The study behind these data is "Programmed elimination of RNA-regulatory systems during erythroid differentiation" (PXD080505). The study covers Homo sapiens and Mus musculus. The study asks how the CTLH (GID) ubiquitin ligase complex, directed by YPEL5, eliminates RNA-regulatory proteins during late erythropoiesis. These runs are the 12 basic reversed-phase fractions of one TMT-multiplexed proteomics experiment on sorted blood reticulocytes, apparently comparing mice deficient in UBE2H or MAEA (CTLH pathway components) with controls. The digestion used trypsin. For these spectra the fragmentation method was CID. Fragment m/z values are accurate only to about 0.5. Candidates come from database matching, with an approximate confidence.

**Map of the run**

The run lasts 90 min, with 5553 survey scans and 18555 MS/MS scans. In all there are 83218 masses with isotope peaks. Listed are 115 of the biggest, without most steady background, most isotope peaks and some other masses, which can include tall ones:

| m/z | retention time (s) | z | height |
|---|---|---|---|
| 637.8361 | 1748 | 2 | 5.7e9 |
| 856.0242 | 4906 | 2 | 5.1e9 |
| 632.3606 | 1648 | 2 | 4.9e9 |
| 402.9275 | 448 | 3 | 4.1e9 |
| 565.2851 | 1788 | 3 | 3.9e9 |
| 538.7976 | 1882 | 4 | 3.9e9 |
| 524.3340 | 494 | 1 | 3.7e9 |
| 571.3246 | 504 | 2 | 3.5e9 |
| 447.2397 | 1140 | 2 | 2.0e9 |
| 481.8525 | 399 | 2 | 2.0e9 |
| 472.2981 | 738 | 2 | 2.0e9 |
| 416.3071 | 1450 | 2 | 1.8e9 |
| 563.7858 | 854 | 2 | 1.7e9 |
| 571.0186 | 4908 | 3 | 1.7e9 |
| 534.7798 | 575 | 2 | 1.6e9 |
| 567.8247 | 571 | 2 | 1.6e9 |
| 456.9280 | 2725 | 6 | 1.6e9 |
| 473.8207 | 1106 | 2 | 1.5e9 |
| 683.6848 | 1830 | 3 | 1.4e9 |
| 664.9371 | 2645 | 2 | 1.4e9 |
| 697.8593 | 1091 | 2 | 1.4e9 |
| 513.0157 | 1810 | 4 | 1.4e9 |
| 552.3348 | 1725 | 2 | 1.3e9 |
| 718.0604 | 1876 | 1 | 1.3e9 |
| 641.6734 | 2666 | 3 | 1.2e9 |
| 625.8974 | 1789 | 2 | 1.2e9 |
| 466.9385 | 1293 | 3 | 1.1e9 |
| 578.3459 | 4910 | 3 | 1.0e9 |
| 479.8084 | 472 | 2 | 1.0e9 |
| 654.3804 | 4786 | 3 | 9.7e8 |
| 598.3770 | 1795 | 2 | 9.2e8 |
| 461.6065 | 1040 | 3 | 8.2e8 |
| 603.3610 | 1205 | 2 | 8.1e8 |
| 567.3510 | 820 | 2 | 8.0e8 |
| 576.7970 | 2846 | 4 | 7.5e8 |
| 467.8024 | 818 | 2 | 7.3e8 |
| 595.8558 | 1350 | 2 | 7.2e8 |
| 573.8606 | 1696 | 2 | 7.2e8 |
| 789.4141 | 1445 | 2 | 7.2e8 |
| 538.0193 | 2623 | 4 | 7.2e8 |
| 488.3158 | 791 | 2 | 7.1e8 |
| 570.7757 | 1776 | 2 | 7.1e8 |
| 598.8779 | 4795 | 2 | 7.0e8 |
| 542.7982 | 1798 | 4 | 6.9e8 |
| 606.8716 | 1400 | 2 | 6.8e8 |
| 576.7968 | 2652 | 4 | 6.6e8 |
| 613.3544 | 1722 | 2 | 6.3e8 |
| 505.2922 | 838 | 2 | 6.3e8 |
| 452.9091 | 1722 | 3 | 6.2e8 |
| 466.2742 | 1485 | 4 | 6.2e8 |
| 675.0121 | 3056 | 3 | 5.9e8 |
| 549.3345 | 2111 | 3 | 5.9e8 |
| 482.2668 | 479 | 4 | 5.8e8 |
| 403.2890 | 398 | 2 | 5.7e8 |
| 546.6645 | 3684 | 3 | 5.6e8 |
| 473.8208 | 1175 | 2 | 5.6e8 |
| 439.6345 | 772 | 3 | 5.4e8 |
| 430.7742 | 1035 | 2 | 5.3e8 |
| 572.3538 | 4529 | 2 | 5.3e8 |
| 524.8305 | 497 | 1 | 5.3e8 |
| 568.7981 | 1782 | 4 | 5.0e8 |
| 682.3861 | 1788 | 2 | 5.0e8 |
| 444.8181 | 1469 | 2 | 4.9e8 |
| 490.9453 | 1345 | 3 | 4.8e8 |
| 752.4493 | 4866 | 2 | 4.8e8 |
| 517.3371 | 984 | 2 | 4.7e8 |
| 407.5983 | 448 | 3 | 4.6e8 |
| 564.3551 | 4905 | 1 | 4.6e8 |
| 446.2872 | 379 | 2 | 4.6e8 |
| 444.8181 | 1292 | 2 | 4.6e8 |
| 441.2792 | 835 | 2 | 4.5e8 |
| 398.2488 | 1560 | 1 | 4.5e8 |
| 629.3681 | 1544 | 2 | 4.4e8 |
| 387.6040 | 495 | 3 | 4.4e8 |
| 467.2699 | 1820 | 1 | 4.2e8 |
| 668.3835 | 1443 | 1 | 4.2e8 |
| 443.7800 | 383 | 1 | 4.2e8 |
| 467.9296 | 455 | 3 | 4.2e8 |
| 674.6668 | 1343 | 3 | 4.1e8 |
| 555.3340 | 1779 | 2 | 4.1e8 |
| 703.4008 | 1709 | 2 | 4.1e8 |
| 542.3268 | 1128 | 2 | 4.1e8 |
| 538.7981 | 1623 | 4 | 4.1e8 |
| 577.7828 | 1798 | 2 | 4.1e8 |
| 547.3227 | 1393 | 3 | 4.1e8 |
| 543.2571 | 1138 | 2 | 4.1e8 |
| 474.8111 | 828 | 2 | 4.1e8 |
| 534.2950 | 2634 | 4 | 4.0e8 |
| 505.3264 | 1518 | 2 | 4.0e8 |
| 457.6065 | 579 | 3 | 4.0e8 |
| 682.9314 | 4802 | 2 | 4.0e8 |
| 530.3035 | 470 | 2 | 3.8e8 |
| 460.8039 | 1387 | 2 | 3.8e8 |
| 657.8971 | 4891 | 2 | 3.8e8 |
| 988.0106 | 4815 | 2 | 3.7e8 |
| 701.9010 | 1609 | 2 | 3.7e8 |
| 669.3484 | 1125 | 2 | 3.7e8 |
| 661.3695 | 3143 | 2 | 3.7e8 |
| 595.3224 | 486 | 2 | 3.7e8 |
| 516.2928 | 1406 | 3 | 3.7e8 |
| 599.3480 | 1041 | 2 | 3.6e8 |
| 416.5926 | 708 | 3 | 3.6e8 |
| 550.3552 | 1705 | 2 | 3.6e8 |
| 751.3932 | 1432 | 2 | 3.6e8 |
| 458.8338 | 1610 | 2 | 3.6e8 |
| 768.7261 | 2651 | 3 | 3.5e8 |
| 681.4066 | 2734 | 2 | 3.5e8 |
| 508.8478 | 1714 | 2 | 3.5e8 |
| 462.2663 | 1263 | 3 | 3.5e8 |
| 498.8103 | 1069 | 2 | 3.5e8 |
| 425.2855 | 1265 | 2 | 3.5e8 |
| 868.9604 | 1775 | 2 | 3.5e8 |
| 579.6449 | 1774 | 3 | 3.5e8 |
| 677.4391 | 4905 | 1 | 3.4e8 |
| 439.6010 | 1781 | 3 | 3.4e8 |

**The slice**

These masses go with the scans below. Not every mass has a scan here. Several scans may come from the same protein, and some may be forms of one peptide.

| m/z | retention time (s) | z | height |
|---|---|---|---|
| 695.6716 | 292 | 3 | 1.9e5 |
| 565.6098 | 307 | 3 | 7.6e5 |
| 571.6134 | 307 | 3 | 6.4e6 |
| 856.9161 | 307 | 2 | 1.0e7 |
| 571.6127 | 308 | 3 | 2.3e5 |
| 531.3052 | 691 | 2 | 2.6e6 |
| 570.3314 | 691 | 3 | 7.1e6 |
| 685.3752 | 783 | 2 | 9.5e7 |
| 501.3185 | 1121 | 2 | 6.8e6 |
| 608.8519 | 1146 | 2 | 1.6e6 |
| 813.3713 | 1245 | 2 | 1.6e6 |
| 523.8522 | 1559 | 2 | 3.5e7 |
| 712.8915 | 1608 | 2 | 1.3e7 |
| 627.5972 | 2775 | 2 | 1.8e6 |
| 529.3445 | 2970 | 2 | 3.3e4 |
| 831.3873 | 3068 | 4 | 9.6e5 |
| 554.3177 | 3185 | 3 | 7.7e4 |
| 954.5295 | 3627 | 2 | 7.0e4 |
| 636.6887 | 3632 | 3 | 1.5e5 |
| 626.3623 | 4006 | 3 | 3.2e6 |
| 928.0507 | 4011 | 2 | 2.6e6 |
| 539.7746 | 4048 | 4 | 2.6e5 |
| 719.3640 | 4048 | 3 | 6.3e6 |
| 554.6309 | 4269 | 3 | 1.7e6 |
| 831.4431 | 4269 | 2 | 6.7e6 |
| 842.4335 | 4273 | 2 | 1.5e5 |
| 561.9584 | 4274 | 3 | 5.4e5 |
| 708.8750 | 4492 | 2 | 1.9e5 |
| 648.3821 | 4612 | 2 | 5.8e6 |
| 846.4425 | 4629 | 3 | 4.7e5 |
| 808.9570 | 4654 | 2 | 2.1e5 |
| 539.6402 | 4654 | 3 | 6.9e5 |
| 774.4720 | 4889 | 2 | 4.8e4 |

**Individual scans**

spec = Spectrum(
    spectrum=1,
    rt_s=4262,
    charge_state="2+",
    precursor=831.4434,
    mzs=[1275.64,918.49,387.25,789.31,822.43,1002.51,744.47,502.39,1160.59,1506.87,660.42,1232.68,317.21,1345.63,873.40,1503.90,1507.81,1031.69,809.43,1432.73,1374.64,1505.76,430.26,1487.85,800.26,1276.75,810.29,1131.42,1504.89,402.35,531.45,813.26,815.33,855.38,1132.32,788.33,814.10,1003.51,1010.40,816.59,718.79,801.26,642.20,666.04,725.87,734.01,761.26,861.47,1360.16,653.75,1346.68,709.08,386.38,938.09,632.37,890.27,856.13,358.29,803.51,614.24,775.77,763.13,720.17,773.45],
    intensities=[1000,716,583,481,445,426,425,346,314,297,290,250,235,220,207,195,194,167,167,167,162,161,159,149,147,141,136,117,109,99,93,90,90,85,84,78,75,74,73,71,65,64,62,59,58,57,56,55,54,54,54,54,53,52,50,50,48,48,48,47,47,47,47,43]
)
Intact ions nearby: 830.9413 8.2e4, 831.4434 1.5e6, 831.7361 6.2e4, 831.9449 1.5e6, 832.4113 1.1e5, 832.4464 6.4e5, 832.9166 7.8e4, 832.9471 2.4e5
Possible sequences:
1. (tmt)-SLTEEEIEDVLR (99%)
Protein: Arylamine N-acetyltransferase 2 (Nat2, P50295)
Peak labels: 1275.64 -> b9, 918.49 -> b6, 387.25 -> y3, 789.31 -> b5, 822.43 -> precursor-H2O(2+), 1002.51 -> y8, 744.47 -> y6, 502.39 -> y4, 1160.59 -> b8, 660.42 -> b4, 1232.68 -> y10, 317.21 -> b1, 1345.63 -> y11, 873.40 -> y7, 1031.69 -> b7, 1374.64 -> b10, 430.26 -> b2, 1487.85 -> b11, 1276.75 -> b9 isotope, 1131.42 -> y9, 402.35 -> a2, 531.45 -> b3, 855.38 -> y7-H2O, 1132.32 -> y9 isotope, 632.37 -> a4, 614.24 -> y5-NH3

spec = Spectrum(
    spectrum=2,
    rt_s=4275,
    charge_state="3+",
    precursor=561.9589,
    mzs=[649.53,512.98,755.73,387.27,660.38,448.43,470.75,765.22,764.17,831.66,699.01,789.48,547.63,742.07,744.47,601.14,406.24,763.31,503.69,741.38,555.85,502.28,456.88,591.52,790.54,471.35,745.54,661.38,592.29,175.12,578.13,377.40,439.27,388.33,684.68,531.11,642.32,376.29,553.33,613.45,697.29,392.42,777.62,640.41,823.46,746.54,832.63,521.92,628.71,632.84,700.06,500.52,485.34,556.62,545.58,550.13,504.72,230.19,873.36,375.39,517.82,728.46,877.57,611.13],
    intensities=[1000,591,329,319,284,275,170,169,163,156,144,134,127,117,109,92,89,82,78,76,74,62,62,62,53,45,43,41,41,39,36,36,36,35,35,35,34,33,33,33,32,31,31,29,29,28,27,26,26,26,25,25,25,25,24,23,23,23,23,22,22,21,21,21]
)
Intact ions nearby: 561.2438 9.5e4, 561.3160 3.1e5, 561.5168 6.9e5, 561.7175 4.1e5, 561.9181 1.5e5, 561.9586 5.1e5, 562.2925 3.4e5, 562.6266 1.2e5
Compared with scan 1, the neutral mass is about 21.98 Da heavier. Shared peaks include that scan's b4, b5, y3 and y4.
Possible sequences:
1. (tmt)-SLTEEEIEDVLR and a sodium ion in place of a proton (+21.982 Da), position not fixed by the fragments (90%)
Protein: Arylamine N-acetyltransferase 2 (Nat2, P50295)
Peak labels: 649.53 -> b9(2+), 512.98 -> y8(2+), 755.73 -> b11(2+), 387.27 -> y3, 660.38 -> b4, 448.43 -> y7(2+), 699.01 -> b10(2+), 789.48 -> b5, 502.28 -> y4, 790.54 -> b5 isotope, 661.38 -> b4 isotope, 175.12 -> y1, 388.33 -> y3 isotope, 642.32 -> b4-H2O

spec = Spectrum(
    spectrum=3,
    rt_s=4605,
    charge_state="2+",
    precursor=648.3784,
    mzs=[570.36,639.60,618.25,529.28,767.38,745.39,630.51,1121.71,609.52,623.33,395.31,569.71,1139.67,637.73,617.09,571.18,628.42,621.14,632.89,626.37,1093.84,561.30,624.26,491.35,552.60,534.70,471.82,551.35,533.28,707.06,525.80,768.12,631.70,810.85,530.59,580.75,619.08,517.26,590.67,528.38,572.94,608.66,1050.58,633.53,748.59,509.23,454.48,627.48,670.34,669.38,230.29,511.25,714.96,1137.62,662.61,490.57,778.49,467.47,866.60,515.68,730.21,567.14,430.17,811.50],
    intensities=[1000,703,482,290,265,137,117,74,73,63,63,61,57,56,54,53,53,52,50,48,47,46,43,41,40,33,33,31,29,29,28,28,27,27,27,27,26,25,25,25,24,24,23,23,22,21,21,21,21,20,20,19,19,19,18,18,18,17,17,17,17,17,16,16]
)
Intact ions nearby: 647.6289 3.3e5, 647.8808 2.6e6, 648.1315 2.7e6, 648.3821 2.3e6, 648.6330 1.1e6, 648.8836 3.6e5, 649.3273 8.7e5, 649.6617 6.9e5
Possible sequences:
1. (tmt)-SSLLDVLAAR + a sodium ion in place of a proton (+21.982 Da) (site open) (90%)
Protein: Broad substrate specificity ATP-binding cassette transporter ABCG2 (Abcg2, Q7TMS5)
Peak labels: 639.60 -> precursor-H2O(2+), 529.28 -> y5, 767.38 -> b5, 630.51 -> b4, 1121.71 -> b9, 631.70 -> b4 isotope, 517.26 -> b3, 1050.58 -> b8

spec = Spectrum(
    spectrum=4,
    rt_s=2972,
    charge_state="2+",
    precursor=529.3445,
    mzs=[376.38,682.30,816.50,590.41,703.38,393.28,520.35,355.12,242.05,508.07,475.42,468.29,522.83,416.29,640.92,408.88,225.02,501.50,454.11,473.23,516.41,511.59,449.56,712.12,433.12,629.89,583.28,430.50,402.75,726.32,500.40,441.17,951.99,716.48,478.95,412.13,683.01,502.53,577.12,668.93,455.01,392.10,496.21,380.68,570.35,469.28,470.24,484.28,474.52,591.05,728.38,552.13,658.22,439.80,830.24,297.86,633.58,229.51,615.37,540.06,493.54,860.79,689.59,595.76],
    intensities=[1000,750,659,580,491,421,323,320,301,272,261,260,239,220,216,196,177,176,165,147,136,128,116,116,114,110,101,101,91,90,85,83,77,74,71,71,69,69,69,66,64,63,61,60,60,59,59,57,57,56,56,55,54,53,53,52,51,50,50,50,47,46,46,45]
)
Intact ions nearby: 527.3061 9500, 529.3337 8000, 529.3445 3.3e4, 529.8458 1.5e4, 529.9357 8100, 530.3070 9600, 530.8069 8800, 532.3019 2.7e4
Possible sequences:
1. LQLLDVK(tmt) (99%)
Protein: Protein VAC14 homolog (Vac14, Q80WQ2)
Peak labels: 376.38 -> y1, 682.30 -> b6, 816.50 -> y5, 590.41 -> y3, 703.38 -> y4, 520.35 -> precursor-H2O(2+), 355.12 -> b3, 242.05 -> b2, 475.42 -> y2, 468.29 -> b4, 408.88 -> y5(2+), 225.02 -> b2-NH3, 583.28 -> b5, 469.28 -> b4 isotope

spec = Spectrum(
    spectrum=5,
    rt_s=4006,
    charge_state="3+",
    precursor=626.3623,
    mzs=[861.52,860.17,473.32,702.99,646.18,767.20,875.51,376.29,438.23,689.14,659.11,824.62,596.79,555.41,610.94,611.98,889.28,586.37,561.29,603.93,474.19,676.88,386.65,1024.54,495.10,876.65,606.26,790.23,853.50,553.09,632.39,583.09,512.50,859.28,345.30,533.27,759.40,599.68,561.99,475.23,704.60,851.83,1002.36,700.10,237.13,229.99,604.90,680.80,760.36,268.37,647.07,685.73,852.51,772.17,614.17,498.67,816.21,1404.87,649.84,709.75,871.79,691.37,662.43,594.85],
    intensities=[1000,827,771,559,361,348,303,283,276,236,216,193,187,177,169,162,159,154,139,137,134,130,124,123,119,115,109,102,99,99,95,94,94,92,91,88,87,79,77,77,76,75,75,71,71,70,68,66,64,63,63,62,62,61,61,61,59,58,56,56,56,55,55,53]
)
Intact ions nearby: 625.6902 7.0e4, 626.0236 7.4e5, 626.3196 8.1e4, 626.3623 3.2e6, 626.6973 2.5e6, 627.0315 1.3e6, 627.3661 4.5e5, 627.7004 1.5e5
Possible sequences: no confident match

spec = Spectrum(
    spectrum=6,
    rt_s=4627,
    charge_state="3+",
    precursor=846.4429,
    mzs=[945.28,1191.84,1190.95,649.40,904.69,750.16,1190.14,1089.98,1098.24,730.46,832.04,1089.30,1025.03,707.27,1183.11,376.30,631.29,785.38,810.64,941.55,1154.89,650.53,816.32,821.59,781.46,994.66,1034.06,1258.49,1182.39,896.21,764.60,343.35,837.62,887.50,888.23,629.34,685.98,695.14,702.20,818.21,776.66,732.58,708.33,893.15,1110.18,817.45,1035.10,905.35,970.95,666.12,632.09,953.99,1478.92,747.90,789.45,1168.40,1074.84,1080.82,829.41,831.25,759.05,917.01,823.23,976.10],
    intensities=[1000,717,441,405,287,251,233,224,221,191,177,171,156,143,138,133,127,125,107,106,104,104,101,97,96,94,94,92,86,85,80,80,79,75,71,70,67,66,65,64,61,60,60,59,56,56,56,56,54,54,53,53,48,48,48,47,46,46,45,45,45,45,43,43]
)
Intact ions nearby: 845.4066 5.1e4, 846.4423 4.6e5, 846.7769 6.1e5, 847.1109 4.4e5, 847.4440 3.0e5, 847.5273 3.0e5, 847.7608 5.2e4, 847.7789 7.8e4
Possible sequences: not identified

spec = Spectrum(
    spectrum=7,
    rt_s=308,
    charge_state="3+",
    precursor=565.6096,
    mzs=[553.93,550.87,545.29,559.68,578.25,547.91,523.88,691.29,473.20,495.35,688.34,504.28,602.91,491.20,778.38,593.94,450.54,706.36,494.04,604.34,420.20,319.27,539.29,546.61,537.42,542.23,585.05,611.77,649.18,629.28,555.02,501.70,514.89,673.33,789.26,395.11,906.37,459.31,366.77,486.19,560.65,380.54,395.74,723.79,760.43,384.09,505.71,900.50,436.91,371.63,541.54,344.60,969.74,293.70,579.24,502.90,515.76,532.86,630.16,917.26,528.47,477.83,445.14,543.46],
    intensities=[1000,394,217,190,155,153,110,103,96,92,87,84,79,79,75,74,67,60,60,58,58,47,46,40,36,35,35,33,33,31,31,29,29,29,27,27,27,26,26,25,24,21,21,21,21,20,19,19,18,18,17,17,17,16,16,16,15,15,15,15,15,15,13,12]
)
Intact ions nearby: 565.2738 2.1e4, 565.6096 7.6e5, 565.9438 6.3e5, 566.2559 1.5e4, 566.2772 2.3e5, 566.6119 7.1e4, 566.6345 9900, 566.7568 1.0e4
Possible sequences:
1. (tmt)-TGSESSQT(-h2o)GASATSGR (75%)
2. (tmt)-TGSESSQTGAS(-h2o)ATSGR (5%)
Same sequence; the site is what is uncertain.
Protein: Eukaryotic translation initiation factor 4B (Eif4b, Q8BGD9)
Peak labels (first sequence): 578.25 -> y6, 523.88 -> b9(2+), 691.29 -> b5, 473.20 -> y5-H2O, 495.35 -> b8(2+), 688.34 -> y8-H2O, 491.20 -> y5, 778.38 -> b6, 706.36 -> y8, 604.34 -> b4, 420.20 -> y4, 319.27 -> y3, 673.33 -> b5-H2O, 395.11 -> y9(2+), 906.37 -> b7, 459.31 -> y10(2+), 760.43 -> b6-H2O, 579.24 -> y6 isotope

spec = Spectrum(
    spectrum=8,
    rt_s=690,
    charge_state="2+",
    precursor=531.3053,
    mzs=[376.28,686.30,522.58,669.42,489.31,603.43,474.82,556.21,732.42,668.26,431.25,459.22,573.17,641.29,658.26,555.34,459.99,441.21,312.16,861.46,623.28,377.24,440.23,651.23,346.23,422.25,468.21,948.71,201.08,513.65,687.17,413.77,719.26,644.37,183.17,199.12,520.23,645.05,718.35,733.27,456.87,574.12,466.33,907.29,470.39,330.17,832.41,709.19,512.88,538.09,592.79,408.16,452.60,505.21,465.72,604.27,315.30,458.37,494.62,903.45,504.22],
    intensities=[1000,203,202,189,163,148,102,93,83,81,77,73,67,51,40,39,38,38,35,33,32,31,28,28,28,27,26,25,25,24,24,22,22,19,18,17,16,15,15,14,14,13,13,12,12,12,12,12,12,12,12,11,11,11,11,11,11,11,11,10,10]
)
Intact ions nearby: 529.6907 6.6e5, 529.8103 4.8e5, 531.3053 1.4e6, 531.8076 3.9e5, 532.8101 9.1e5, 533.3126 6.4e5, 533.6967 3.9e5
Possible sequences:
1. ISEENIK(tmt) (98%)
Protein: AP-2 complex subunit mu (Ap2m1, P84091)
Peak labels: 376.28 -> y1, 686.30 -> b6, 522.58 -> precursor-H2O(2+), 669.42 -> b6-NH3, 489.31 -> y2, 603.43 -> y3, 474.82 -> y6(2+), 556.21 -> b5-NH3, 732.42 -> y4, 668.26 -> b6-H2O, 459.22 -> b4, 573.17 -> b5, 658.26 -> a6, 555.34 -> b5-H2O, 441.21 -> b4-H2O, 312.16 -> b3-H2O, 861.46 -> y5, 377.24 -> y1 isotope, 422.25 -> y5-H2O(2+), 201.08 -> b2, 687.17 -> b6 isotope, 733.27 -> y4 isotope, 574.12 -> b5 isotope, 604.27 -> y3 isotope

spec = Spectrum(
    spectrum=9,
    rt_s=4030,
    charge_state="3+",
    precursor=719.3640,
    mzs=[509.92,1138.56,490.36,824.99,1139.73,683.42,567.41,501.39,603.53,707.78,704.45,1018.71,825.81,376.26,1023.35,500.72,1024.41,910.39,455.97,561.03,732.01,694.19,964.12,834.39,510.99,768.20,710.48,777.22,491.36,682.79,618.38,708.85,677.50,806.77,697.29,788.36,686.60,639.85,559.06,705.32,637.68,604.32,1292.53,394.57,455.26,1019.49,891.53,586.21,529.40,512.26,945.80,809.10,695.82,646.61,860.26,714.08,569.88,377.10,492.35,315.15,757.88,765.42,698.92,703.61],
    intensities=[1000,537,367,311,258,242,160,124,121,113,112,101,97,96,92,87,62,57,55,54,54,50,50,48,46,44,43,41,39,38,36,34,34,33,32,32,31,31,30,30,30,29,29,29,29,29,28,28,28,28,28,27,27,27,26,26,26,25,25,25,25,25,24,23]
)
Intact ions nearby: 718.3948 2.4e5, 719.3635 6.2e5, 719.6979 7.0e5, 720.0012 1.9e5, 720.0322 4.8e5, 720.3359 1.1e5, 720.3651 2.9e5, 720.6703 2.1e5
Possible sequences:
1. (tmt)-FMADTDLDPGC(cam)TLNK(tmt) (99%)
Protein: Threonine--tRNA ligase 1, cytoplasmic (Tars1, Q9D0R2)
Peak labels: 509.92 -> y7(2+), 1138.56 -> b8, 490.36 -> y2, 824.99 -> y13(2+), 1139.73 -> b8 isotope, 567.41 -> y8(2+), 603.53 -> y3, 704.45 -> y4, 1018.71 -> y7, 376.26 -> y1, 500.72 -> y7-H2O(2+), 910.39 -> b6, 732.01 -> y11(2+), 491.36 -> y2 isotope, 618.38 -> b9(2+), 705.32 -> y4 isotope, 1292.53 -> b10, 512.26 -> b7(2+), 569.88 -> b8(2+)

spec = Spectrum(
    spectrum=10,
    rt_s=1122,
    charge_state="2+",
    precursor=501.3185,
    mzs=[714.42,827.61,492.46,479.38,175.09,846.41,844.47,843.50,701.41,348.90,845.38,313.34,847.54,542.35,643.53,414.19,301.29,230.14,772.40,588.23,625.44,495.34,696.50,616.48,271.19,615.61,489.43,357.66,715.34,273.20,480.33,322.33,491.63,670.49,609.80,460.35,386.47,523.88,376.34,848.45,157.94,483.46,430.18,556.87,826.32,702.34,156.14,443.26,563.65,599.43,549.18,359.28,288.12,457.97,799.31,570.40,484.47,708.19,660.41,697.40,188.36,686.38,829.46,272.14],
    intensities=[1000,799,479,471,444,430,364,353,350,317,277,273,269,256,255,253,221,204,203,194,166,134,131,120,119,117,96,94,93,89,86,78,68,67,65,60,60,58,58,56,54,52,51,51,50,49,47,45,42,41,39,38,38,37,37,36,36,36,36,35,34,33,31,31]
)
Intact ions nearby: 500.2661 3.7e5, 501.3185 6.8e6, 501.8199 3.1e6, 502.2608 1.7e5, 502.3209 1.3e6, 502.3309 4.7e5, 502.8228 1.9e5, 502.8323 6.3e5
Possible sequences:
1. (tmt)-AIQTALR (90%)
2. (tmt)-AIQTAIR (10%)
I/L variants: identical fragment masses.
Protein: SH3 domain and tetratricopeptide repeat-containing protein 2 (Sh3tc2, Q80VA5) (or a close relative)
Peak labels (first sequence): 714.42 -> b5, 827.61 -> b6, 492.46 -> precursor-H2O(2+), 175.09 -> y1, 701.41 -> y6, 542.35 -> b3, 643.53 -> b4, 414.19 -> b2, 301.29 -> b1, 588.23 -> y5, 625.44 -> b4-H2O, 696.50 -> b5-H2O, 271.19 -> y2-NH3, 715.34 -> b5 isotope, 273.20 -> a1, 460.35 -> y4, 702.34 -> y6 isotope, 443.26 -> y4-NH3, 359.28 -> y3, 288.12 -> y2, 570.40 -> y5-H2O, 686.38 -> a5

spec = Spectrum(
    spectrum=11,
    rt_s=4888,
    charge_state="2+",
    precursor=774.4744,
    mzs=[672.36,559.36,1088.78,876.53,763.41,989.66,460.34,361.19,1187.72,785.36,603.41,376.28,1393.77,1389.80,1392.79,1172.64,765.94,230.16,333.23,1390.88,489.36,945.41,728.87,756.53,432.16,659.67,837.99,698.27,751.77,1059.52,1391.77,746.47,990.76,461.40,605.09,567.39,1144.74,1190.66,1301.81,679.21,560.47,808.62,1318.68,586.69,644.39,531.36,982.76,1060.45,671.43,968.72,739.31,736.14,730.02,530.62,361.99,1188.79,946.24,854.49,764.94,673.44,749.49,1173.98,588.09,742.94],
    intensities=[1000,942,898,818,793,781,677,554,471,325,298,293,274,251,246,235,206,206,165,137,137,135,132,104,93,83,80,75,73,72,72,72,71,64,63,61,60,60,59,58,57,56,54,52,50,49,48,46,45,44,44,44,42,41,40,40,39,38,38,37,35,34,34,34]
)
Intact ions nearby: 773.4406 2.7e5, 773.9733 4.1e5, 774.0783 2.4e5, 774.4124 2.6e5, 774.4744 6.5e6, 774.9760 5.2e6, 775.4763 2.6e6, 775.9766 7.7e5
Possible sequences:
1. (tmt)-MVVLLC(cam)NLK(tmt) (99%)
Protein: Aminoacyl tRNA synthase complex-interacting multifunctional protein 1 (Aimp1, P31230)
Peak labels: 672.36 -> b4, 559.36 -> b3, 1088.78 -> y7, 876.53 -> y5, 763.41 -> y4, 989.66 -> y6, 460.34 -> b2, 361.19 -> b1, 1187.72 -> y8, 785.36 -> b5, 603.41 -> y3, 376.28 -> y1, 1172.64 -> b8, 333.23 -> a1, 489.36 -> y2, 945.41 -> b6, 432.16 -> a2, 1059.52 -> b7, 746.47 -> y4-NH3, 990.76 -> y6 isotope, 461.40 -> b2 isotope, 1144.74 -> a8, 560.47 -> b3 isotope, 644.39 -> a4, 531.36 -> a3, 1060.45 -> b7 isotope, 361.99 -> b1 isotope, 1188.79 -> y8 isotope, 946.24 -> b6 isotope, 673.44 -> b4 isotope

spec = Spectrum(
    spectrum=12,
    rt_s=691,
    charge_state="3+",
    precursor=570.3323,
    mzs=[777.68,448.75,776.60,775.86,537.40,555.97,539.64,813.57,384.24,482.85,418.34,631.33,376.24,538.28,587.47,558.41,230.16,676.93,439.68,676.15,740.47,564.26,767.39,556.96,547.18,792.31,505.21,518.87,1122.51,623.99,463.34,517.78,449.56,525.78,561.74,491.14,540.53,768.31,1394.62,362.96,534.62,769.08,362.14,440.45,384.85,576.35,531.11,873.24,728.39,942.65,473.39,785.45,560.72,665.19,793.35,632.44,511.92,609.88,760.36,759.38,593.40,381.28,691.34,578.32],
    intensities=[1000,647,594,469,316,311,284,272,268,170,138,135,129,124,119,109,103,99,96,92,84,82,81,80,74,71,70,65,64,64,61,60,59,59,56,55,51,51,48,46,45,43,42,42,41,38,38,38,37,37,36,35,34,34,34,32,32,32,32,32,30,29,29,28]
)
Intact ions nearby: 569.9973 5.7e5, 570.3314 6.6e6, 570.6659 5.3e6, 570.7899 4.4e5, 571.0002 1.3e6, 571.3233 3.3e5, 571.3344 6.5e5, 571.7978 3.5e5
Possible sequences: not identified

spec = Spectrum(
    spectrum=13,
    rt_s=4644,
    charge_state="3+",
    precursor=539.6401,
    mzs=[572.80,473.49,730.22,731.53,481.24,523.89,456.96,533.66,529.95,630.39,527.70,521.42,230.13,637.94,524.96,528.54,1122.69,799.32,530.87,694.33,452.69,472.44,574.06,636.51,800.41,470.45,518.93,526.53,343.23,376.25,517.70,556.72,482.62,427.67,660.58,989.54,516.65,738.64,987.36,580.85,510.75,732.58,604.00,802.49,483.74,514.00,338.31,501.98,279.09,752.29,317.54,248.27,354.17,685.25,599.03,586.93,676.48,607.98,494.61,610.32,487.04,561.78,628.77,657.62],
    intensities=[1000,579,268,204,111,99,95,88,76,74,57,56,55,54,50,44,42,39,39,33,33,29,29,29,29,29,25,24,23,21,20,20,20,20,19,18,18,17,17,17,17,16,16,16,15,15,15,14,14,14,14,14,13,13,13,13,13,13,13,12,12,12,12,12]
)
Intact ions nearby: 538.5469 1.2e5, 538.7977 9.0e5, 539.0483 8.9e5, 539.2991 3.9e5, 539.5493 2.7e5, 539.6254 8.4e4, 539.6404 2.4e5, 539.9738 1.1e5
Possible sequences:
1. (tmt)-IYGISFPDPK(tmt), carrying a sodium ion in place of a proton (+21.982 Da) at an undetermined site (90%)
Protein: Threonine--tRNA ligase 1, cytoplasmic (Tars1, Q9D0R2)
Peak labels: 572.80 -> b8(2+), 473.49 -> y2, 533.66 -> precursor-H2O(3+), 527.70 -> y7(2+), 637.94 -> y9(2+), 518.93 -> y7-H2O(2+), 343.23 -> b1, 376.25 -> y1

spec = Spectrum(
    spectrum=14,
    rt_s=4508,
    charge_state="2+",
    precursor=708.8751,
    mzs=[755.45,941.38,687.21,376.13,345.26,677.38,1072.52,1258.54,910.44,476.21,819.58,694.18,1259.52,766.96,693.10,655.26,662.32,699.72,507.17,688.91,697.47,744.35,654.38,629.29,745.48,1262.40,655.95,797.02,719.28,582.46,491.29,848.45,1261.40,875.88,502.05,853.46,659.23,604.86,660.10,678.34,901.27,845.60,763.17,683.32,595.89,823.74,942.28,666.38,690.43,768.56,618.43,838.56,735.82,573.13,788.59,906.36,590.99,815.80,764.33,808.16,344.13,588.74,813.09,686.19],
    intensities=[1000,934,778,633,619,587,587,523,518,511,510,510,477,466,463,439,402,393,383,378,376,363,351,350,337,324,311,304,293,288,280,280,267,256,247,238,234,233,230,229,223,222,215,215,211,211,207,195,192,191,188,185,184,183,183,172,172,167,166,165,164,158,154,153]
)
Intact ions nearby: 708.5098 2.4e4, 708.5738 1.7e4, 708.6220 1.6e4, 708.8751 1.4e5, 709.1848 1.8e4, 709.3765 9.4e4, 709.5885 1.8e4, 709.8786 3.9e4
Possible sequences:
1. (tmt)-DMWTFMK(tmt) (99%)
Protein: Zinc finger CCCH domain-containing protein 7B (ZC3H7B, Q9UGR2, Homo sapiens)
Peak labels: 755.45 -> y4, 941.38 -> y5, 376.13 -> y1, 345.26 -> b1, 1072.52 -> y6, 910.44 -> b5, 476.21 -> b2, 662.32 -> b3, 699.72 -> precursor-H2O(2+), 507.17 -> y2, 654.38 -> y3, 942.28 -> y5 isotope

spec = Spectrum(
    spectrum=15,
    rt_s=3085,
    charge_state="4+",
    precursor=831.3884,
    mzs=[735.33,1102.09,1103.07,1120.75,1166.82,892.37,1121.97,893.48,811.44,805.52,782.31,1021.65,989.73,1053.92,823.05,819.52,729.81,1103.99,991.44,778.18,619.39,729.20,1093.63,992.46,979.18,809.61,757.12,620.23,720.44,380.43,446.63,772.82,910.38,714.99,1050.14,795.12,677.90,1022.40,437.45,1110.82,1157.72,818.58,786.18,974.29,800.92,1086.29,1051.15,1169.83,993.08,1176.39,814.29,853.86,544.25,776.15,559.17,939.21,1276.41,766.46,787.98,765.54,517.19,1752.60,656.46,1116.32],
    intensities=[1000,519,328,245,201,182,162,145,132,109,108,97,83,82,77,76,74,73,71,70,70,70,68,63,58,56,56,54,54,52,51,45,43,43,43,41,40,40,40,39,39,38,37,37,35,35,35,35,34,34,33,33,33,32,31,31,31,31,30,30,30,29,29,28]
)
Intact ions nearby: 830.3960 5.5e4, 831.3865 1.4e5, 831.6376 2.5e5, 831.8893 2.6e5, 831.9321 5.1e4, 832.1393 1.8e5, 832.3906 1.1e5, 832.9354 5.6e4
Possible sequences:
1. (tmt)-EFITGDVEPTDAESAWHSENEEEDK(tmt) (90%)
Protein: Nucleosome assembly protein 1-like 4 (Nap1l4, Q78ZA7)
Peak labels: 735.33 -> y17(3+), 1102.09 -> y17(2+), 1120.75 -> b8, 1166.82 -> y18(2+), 892.37 -> b6, 811.44 -> y19(3+), 805.52 -> y19-NH3(3+) or y19-H2O(3+), 989.73 -> b16(2+), 1053.92 -> y16(2+), 991.44 -> b7, 619.39 -> b3, 720.44 -> b4, 766.46 -> y10(2+)

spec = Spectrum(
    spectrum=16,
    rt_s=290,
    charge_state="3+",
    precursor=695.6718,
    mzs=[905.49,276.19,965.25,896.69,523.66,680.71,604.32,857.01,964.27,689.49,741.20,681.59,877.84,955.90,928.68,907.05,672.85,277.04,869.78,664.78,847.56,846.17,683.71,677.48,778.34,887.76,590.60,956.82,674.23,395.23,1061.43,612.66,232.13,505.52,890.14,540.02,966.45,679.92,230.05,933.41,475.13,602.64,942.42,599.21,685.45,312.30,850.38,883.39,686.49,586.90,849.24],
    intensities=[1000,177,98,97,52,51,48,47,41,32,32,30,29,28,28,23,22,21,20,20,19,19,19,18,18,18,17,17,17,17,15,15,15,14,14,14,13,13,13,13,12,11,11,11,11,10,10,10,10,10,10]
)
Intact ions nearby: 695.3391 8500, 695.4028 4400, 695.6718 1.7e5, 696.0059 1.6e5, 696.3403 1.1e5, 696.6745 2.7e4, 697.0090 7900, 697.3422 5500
Possible sequences:
1. (tmt)-TGSESSQTGASATSGRN(deam)TR (98%)
Protein: Eukaryotic translation initiation factor 4B (Eif4b, Q8BGD9)
Peak labels: 905.49 -> b17(2+), 276.19 -> y2, 896.69 -> b17-H2O(2+), 523.66 -> b9-H2O(2+), 877.84 -> y18(2+), 955.90 -> b18(2+)

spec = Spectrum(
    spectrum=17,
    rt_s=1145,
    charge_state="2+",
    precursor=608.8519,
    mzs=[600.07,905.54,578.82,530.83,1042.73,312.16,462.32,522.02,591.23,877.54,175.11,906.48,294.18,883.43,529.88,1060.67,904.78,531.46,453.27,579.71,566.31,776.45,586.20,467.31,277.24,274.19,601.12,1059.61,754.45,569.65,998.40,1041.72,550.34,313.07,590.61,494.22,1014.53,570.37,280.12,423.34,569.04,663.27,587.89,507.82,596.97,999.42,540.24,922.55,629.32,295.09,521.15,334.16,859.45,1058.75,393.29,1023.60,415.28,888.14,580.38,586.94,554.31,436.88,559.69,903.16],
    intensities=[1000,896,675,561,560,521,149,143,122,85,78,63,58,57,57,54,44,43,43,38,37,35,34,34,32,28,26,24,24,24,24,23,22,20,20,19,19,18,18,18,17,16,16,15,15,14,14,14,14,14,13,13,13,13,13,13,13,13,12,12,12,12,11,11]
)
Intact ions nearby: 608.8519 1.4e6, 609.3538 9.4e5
Possible sequences: no peptide assigned

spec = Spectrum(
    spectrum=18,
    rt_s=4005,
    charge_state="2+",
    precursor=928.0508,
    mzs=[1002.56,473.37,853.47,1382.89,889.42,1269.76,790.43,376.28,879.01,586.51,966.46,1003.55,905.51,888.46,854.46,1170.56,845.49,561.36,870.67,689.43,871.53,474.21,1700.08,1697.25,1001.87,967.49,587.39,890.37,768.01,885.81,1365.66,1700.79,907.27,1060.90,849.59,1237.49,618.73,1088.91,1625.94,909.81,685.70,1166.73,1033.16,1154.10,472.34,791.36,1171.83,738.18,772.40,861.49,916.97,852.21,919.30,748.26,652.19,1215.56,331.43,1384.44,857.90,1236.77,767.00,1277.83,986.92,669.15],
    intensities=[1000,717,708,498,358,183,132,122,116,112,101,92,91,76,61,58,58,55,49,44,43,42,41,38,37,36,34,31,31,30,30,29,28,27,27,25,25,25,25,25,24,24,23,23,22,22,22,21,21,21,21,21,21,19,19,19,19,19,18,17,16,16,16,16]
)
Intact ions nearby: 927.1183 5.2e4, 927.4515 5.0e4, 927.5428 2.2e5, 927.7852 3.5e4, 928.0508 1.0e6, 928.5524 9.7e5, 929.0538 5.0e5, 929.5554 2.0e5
Possible sequences:
1. (tmt)-DSEQTVIPAVIPK(tmt) (99%)
Protein: Serine/threonine-protein kinase WNK1 (Wnk1, P83741)
Peak labels: 1002.56 -> b7, 473.37 -> y2, 853.47 -> y6, 1382.89 -> b11, 889.42 -> b6, 1269.76 -> b10, 790.43 -> b5, 376.28 -> y1, 586.51 -> y3, 966.46 -> y7, 1003.55 -> b7 isotope, 854.46 -> y6 isotope, 1170.56 -> b9, 561.36 -> b3, 689.43 -> b4, 474.21 -> y2 isotope, 967.49 -> y7 isotope, 587.39 -> y3 isotope, 890.37 -> b6 isotope, 1365.66 -> b11-NH3, 685.70 -> y4, 1166.73 -> y9, 791.36 -> b5 isotope, 772.40 -> b5-H2O, 861.49 -> a6, 919.30 -> precursor-H2O(2+)

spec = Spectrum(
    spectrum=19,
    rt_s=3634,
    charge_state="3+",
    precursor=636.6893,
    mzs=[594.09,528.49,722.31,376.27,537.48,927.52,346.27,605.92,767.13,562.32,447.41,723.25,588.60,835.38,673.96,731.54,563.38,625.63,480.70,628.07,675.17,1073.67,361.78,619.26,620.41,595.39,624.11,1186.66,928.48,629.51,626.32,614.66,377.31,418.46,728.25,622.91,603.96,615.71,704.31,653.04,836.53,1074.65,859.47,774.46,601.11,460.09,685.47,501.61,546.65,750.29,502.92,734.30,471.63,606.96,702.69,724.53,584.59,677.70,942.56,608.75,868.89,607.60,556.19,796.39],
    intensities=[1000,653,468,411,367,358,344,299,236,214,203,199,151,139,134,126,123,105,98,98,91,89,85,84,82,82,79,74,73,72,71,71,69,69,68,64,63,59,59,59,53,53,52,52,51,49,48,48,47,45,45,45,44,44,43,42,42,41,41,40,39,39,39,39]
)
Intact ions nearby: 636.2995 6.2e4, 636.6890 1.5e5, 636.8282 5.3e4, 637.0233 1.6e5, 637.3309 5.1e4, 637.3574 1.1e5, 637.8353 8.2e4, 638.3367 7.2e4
Possible sequences:
1. (tmt)-TEQGTLTLLC(cam)DAK(tmt) (99%)
Protein: Elongator complex protein 6 (Elp6, Q8BK75)
Peak labels: 594.09 -> b9(2+), 528.49 -> b8-H2O(2+), 722.31 -> y4, 376.27 -> y1, 537.48 -> b8(2+), 767.13 -> b12(2+), 562.32 -> y3, 447.41 -> y2, 723.25 -> y4 isotope, 835.38 -> y5, 673.96 -> b10(2+), 731.54 -> b11(2+), 480.70 -> b7(2+), 1073.67 -> b8, 361.78 -> y4(2+), 1186.66 -> b9, 377.31 -> y1 isotope, 704.31 -> y4-H2O, 836.53 -> y5 isotope, 1074.65 -> b8 isotope, 859.47 -> b6

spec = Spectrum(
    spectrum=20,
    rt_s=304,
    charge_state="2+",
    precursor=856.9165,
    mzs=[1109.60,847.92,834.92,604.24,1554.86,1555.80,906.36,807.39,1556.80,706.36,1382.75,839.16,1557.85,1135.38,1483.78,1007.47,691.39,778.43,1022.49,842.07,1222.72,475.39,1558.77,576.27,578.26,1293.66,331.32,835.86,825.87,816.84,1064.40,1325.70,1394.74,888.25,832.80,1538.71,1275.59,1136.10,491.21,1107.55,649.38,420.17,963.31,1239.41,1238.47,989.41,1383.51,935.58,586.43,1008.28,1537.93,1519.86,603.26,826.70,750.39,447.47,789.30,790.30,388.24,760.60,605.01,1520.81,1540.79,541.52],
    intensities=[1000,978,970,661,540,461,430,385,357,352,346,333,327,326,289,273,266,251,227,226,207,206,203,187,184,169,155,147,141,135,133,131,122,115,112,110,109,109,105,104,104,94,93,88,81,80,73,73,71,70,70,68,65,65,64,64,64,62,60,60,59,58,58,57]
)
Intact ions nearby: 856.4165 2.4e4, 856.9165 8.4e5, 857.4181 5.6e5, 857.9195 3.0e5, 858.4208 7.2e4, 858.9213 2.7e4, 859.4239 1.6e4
Possible sequences:
1. (tmt)-TGSESSQTGASATSGR (99%)
Protein: Eukaryotic translation initiation factor 4B (Eif4b, Q8BGD9)
Peak labels: 1109.60 -> y12, 847.92 -> precursor-H2O(2+), 604.24 -> b4, 906.36 -> b7, 807.39 -> y9, 706.36 -> y8, 1382.75 -> y15, 1135.38 -> b10, 1007.47 -> b8, 691.39 -> b5, 778.43 -> b6, 1022.49 -> y11, 1222.72 -> b11, 475.39 -> b3, 576.27 -> a4, 578.26 -> y6, 1293.66 -> b12, 331.32 -> b1, 1064.40 -> b9, 1325.70 -> y14, 1394.74 -> b13, 888.25 -> b7-H2O, 1538.71 -> b15, 1275.59 -> b12-H2O, 491.21 -> y5, 1107.55 -> a10, 649.38 -> y7, 420.17 -> y4, 1238.47 -> y13, 989.41 -> b8-H2O, 935.58 -> y10, 586.43 -> b4-H2O, 1008.28 -> b8 isotope, 750.39 -> a6, 447.47 -> a3, 789.30 -> y9-H2O, 388.24 -> b2, 760.60 -> b6-H2O

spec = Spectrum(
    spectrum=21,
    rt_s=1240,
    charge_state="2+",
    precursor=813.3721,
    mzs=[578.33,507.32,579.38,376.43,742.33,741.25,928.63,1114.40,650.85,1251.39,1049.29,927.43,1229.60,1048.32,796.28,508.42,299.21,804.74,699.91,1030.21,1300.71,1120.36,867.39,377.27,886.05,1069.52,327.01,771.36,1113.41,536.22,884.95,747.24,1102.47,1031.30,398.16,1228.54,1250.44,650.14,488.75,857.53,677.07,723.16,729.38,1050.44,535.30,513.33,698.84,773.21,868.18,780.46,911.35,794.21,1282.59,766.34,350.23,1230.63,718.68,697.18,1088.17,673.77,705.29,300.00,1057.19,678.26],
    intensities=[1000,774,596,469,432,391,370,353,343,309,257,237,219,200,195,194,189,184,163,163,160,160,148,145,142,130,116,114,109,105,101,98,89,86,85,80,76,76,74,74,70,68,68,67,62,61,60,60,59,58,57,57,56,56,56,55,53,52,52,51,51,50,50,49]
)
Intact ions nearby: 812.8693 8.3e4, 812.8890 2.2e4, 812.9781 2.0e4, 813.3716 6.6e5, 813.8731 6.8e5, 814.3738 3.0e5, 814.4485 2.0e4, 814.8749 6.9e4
Possible sequences:
1. YYADGEDAYAMK(tmt) (99%)
Protein: N-alpha-acetyltransferase 11 (NAA11, Q9BSU3, Homo sapiens) (or a close relative)
Peak labels: 578.33 -> y3, 507.32 -> y2, 376.43 -> y1, 741.25 -> y4, 927.43 -> y6, 1048.32 -> b9, 796.28 -> b7-H2O, 508.42 -> y2 isotope, 299.21 -> a2, 377.27 -> y1 isotope, 327.01 -> b2, 1113.41 -> y8, 398.16 -> b3, 1228.54 -> y9, 1250.44 -> b11, 1282.59 -> y10-NH3

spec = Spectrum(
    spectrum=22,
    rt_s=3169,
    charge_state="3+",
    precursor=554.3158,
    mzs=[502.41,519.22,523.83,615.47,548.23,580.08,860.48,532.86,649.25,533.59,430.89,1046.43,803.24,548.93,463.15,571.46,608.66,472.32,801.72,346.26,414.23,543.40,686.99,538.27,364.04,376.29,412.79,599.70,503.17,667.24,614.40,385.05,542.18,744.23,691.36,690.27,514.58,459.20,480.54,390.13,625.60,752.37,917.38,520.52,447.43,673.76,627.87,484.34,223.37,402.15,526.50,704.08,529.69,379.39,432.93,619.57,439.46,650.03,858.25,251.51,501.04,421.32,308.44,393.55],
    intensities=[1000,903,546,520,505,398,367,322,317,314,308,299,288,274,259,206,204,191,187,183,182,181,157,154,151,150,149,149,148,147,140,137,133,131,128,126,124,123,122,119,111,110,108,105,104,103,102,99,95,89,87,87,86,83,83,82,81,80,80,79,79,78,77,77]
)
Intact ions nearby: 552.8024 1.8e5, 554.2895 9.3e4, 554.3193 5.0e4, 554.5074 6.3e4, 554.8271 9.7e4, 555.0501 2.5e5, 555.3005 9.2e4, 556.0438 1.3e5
Possible sequences: no peptide assigned

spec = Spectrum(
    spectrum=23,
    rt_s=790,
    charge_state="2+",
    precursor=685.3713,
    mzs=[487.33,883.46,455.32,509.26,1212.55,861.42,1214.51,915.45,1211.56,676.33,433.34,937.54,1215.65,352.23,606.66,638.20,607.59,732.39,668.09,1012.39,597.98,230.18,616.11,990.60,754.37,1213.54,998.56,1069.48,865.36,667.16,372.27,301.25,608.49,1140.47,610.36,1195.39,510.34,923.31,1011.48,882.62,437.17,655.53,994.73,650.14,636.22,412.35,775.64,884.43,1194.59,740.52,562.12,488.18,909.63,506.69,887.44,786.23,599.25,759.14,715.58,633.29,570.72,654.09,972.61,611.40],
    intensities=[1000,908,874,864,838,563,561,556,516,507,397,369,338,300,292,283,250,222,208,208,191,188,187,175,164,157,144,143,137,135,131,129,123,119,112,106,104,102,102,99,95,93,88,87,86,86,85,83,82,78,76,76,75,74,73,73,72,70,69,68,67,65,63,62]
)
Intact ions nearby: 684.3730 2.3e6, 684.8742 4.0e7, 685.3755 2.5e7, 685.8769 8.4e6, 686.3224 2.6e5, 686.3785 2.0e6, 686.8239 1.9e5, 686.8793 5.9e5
Possible sequences:
1. (tmt)-AADEVAEGK(tmt) plus a sodium ion in place of a proton (+21.982 Da), site not determined (90%)
Protein: Fumarate hydratase, mitochondrial (Fh, P97807)
Peak labels: 487.33 -> b3, 883.46 -> y6, 676.33 -> precursor-H2O(2+), 433.34 -> y2, 937.54 -> b7, 754.37 -> y5, 998.56 -> y7, 1069.48 -> y8, 372.27 -> b2, 301.25 -> b1, 655.53 -> y4, 884.43 -> y6 isotope, 488.18 -> b3 isotope, 786.23 -> b6, 599.25 -> b4-NH3, 715.58 -> b5

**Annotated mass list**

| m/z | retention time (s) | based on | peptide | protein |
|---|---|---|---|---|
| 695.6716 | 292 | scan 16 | (tmt)-TGSESSQTGASATSGRN(deam)TR | Eif4b |
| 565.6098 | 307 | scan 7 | (tmt)-TGSESSQT(-h2o)GASATSGR (site uncertain) | Eif4b |
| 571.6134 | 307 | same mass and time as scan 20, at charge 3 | (tmt)-TGSESSQTGASATSGR | Eif4b |
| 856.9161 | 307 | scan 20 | (tmt)-TGSESSQTGASATSGR | Eif4b |
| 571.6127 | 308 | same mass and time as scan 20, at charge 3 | (tmt)-TGSESSQTGASATSGR | Eif4b |
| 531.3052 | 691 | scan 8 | ISEENIK(tmt) | Ap2m1 |
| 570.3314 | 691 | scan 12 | not assigned | - |
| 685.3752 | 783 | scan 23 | (tmt)-AADEVAEGK(tmt) with a sodium ion in place of a proton (+21.982 Da) (unlocalised) | Fh |
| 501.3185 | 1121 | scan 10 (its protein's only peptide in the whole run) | (tmt)-AIQTALR | Sh3tc2 (or a close relative) (rests on one peptide) |
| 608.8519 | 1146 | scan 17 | not assigned | - |
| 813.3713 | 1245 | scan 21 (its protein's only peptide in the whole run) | YYADGEDAYAMK(tmt) | NAA11 (or a close relative) (rests on one peptide) |
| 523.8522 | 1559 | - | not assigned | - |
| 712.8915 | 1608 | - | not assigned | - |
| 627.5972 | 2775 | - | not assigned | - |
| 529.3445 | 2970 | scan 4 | LQLLDVK(tmt) | Vac14 |
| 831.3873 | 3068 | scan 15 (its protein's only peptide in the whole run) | (tmt)-EFITGDVEPTDAESAWHSENEEEDK(tmt) | Nap1l4 (rests on one peptide) |
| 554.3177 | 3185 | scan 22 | not assigned | - |
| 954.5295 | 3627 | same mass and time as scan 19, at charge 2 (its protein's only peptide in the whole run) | (tmt)-TEQGTLTLLC(cam)DAK(tmt) | Elp6 (rests on one peptide) |
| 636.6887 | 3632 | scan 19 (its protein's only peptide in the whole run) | (tmt)-TEQGTLTLLC(cam)DAK(tmt) | Elp6 (rests on one peptide) |
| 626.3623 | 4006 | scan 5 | not assigned | - |
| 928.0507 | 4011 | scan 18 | (tmt)-DSEQTVIPAVIPK(tmt) | Wnk1 |
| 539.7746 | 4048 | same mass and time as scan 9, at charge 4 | (tmt)-FMADTDLDPGC(cam)TLNK(tmt) | Tars1 |
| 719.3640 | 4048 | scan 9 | (tmt)-FMADTDLDPGC(cam)TLNK(tmt) | Tars1 |
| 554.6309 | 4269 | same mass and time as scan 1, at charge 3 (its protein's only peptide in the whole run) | (tmt)-SLTEEEIEDVLR | Nat2 (rests on one peptide) |
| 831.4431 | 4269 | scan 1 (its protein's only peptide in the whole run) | (tmt)-SLTEEEIEDVLR | Nat2 (rests on one peptide) |
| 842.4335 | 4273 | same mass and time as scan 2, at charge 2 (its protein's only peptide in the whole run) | (tmt)-SLTEEEIEDVLR with a sodium ion in place of a proton (+21.982 Da); the site is not settled | Nat2 (rests on one peptide) |
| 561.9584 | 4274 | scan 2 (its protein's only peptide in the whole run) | (tmt)-SLTEEEIEDVLR and a sodium ion in place of a proton (+21.982 Da), position not fixed by the fragments | Nat2 (rests on one peptide) |
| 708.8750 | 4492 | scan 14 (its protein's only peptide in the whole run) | (tmt)-DMWTFMK(tmt) | ZC3H7B (rests on one peptide) |
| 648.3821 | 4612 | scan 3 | (tmt)-SSLLDVLAAR with a sodium ion in place of a proton (+21.982 Da) (unlocalised) | Abcg2 |
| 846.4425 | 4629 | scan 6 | not assigned | - |
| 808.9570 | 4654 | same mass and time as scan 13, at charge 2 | (tmt)-IYGISFPDPK(tmt) with a sodium ion in place of a proton (+21.982 Da) (unlocalised) | Tars1 |
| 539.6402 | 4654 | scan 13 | (tmt)-IYGISFPDPK(tmt) + a sodium ion in place of a proton (+21.982 Da) (site open) | Tars1 |
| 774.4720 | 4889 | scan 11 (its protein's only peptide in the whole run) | (tmt)-MVVLLC(cam)NLK(tmt) | Aimp1 (rests on one peptide) |

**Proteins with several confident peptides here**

- Scans 7, 16 and 20: 2 peptides of Eukaryotic translation initiation factor 4B (Eif4b, Q8BGD9). These scans cover residues 420-438 of its 611 residues.
- Scans 9 and 13: 2 peptides of Threonine--tRNA ligase 1, cytoplasmic (Tars1, Q9D0R2). These scans cover residues 296-305 and 645-659 of its 722 residues.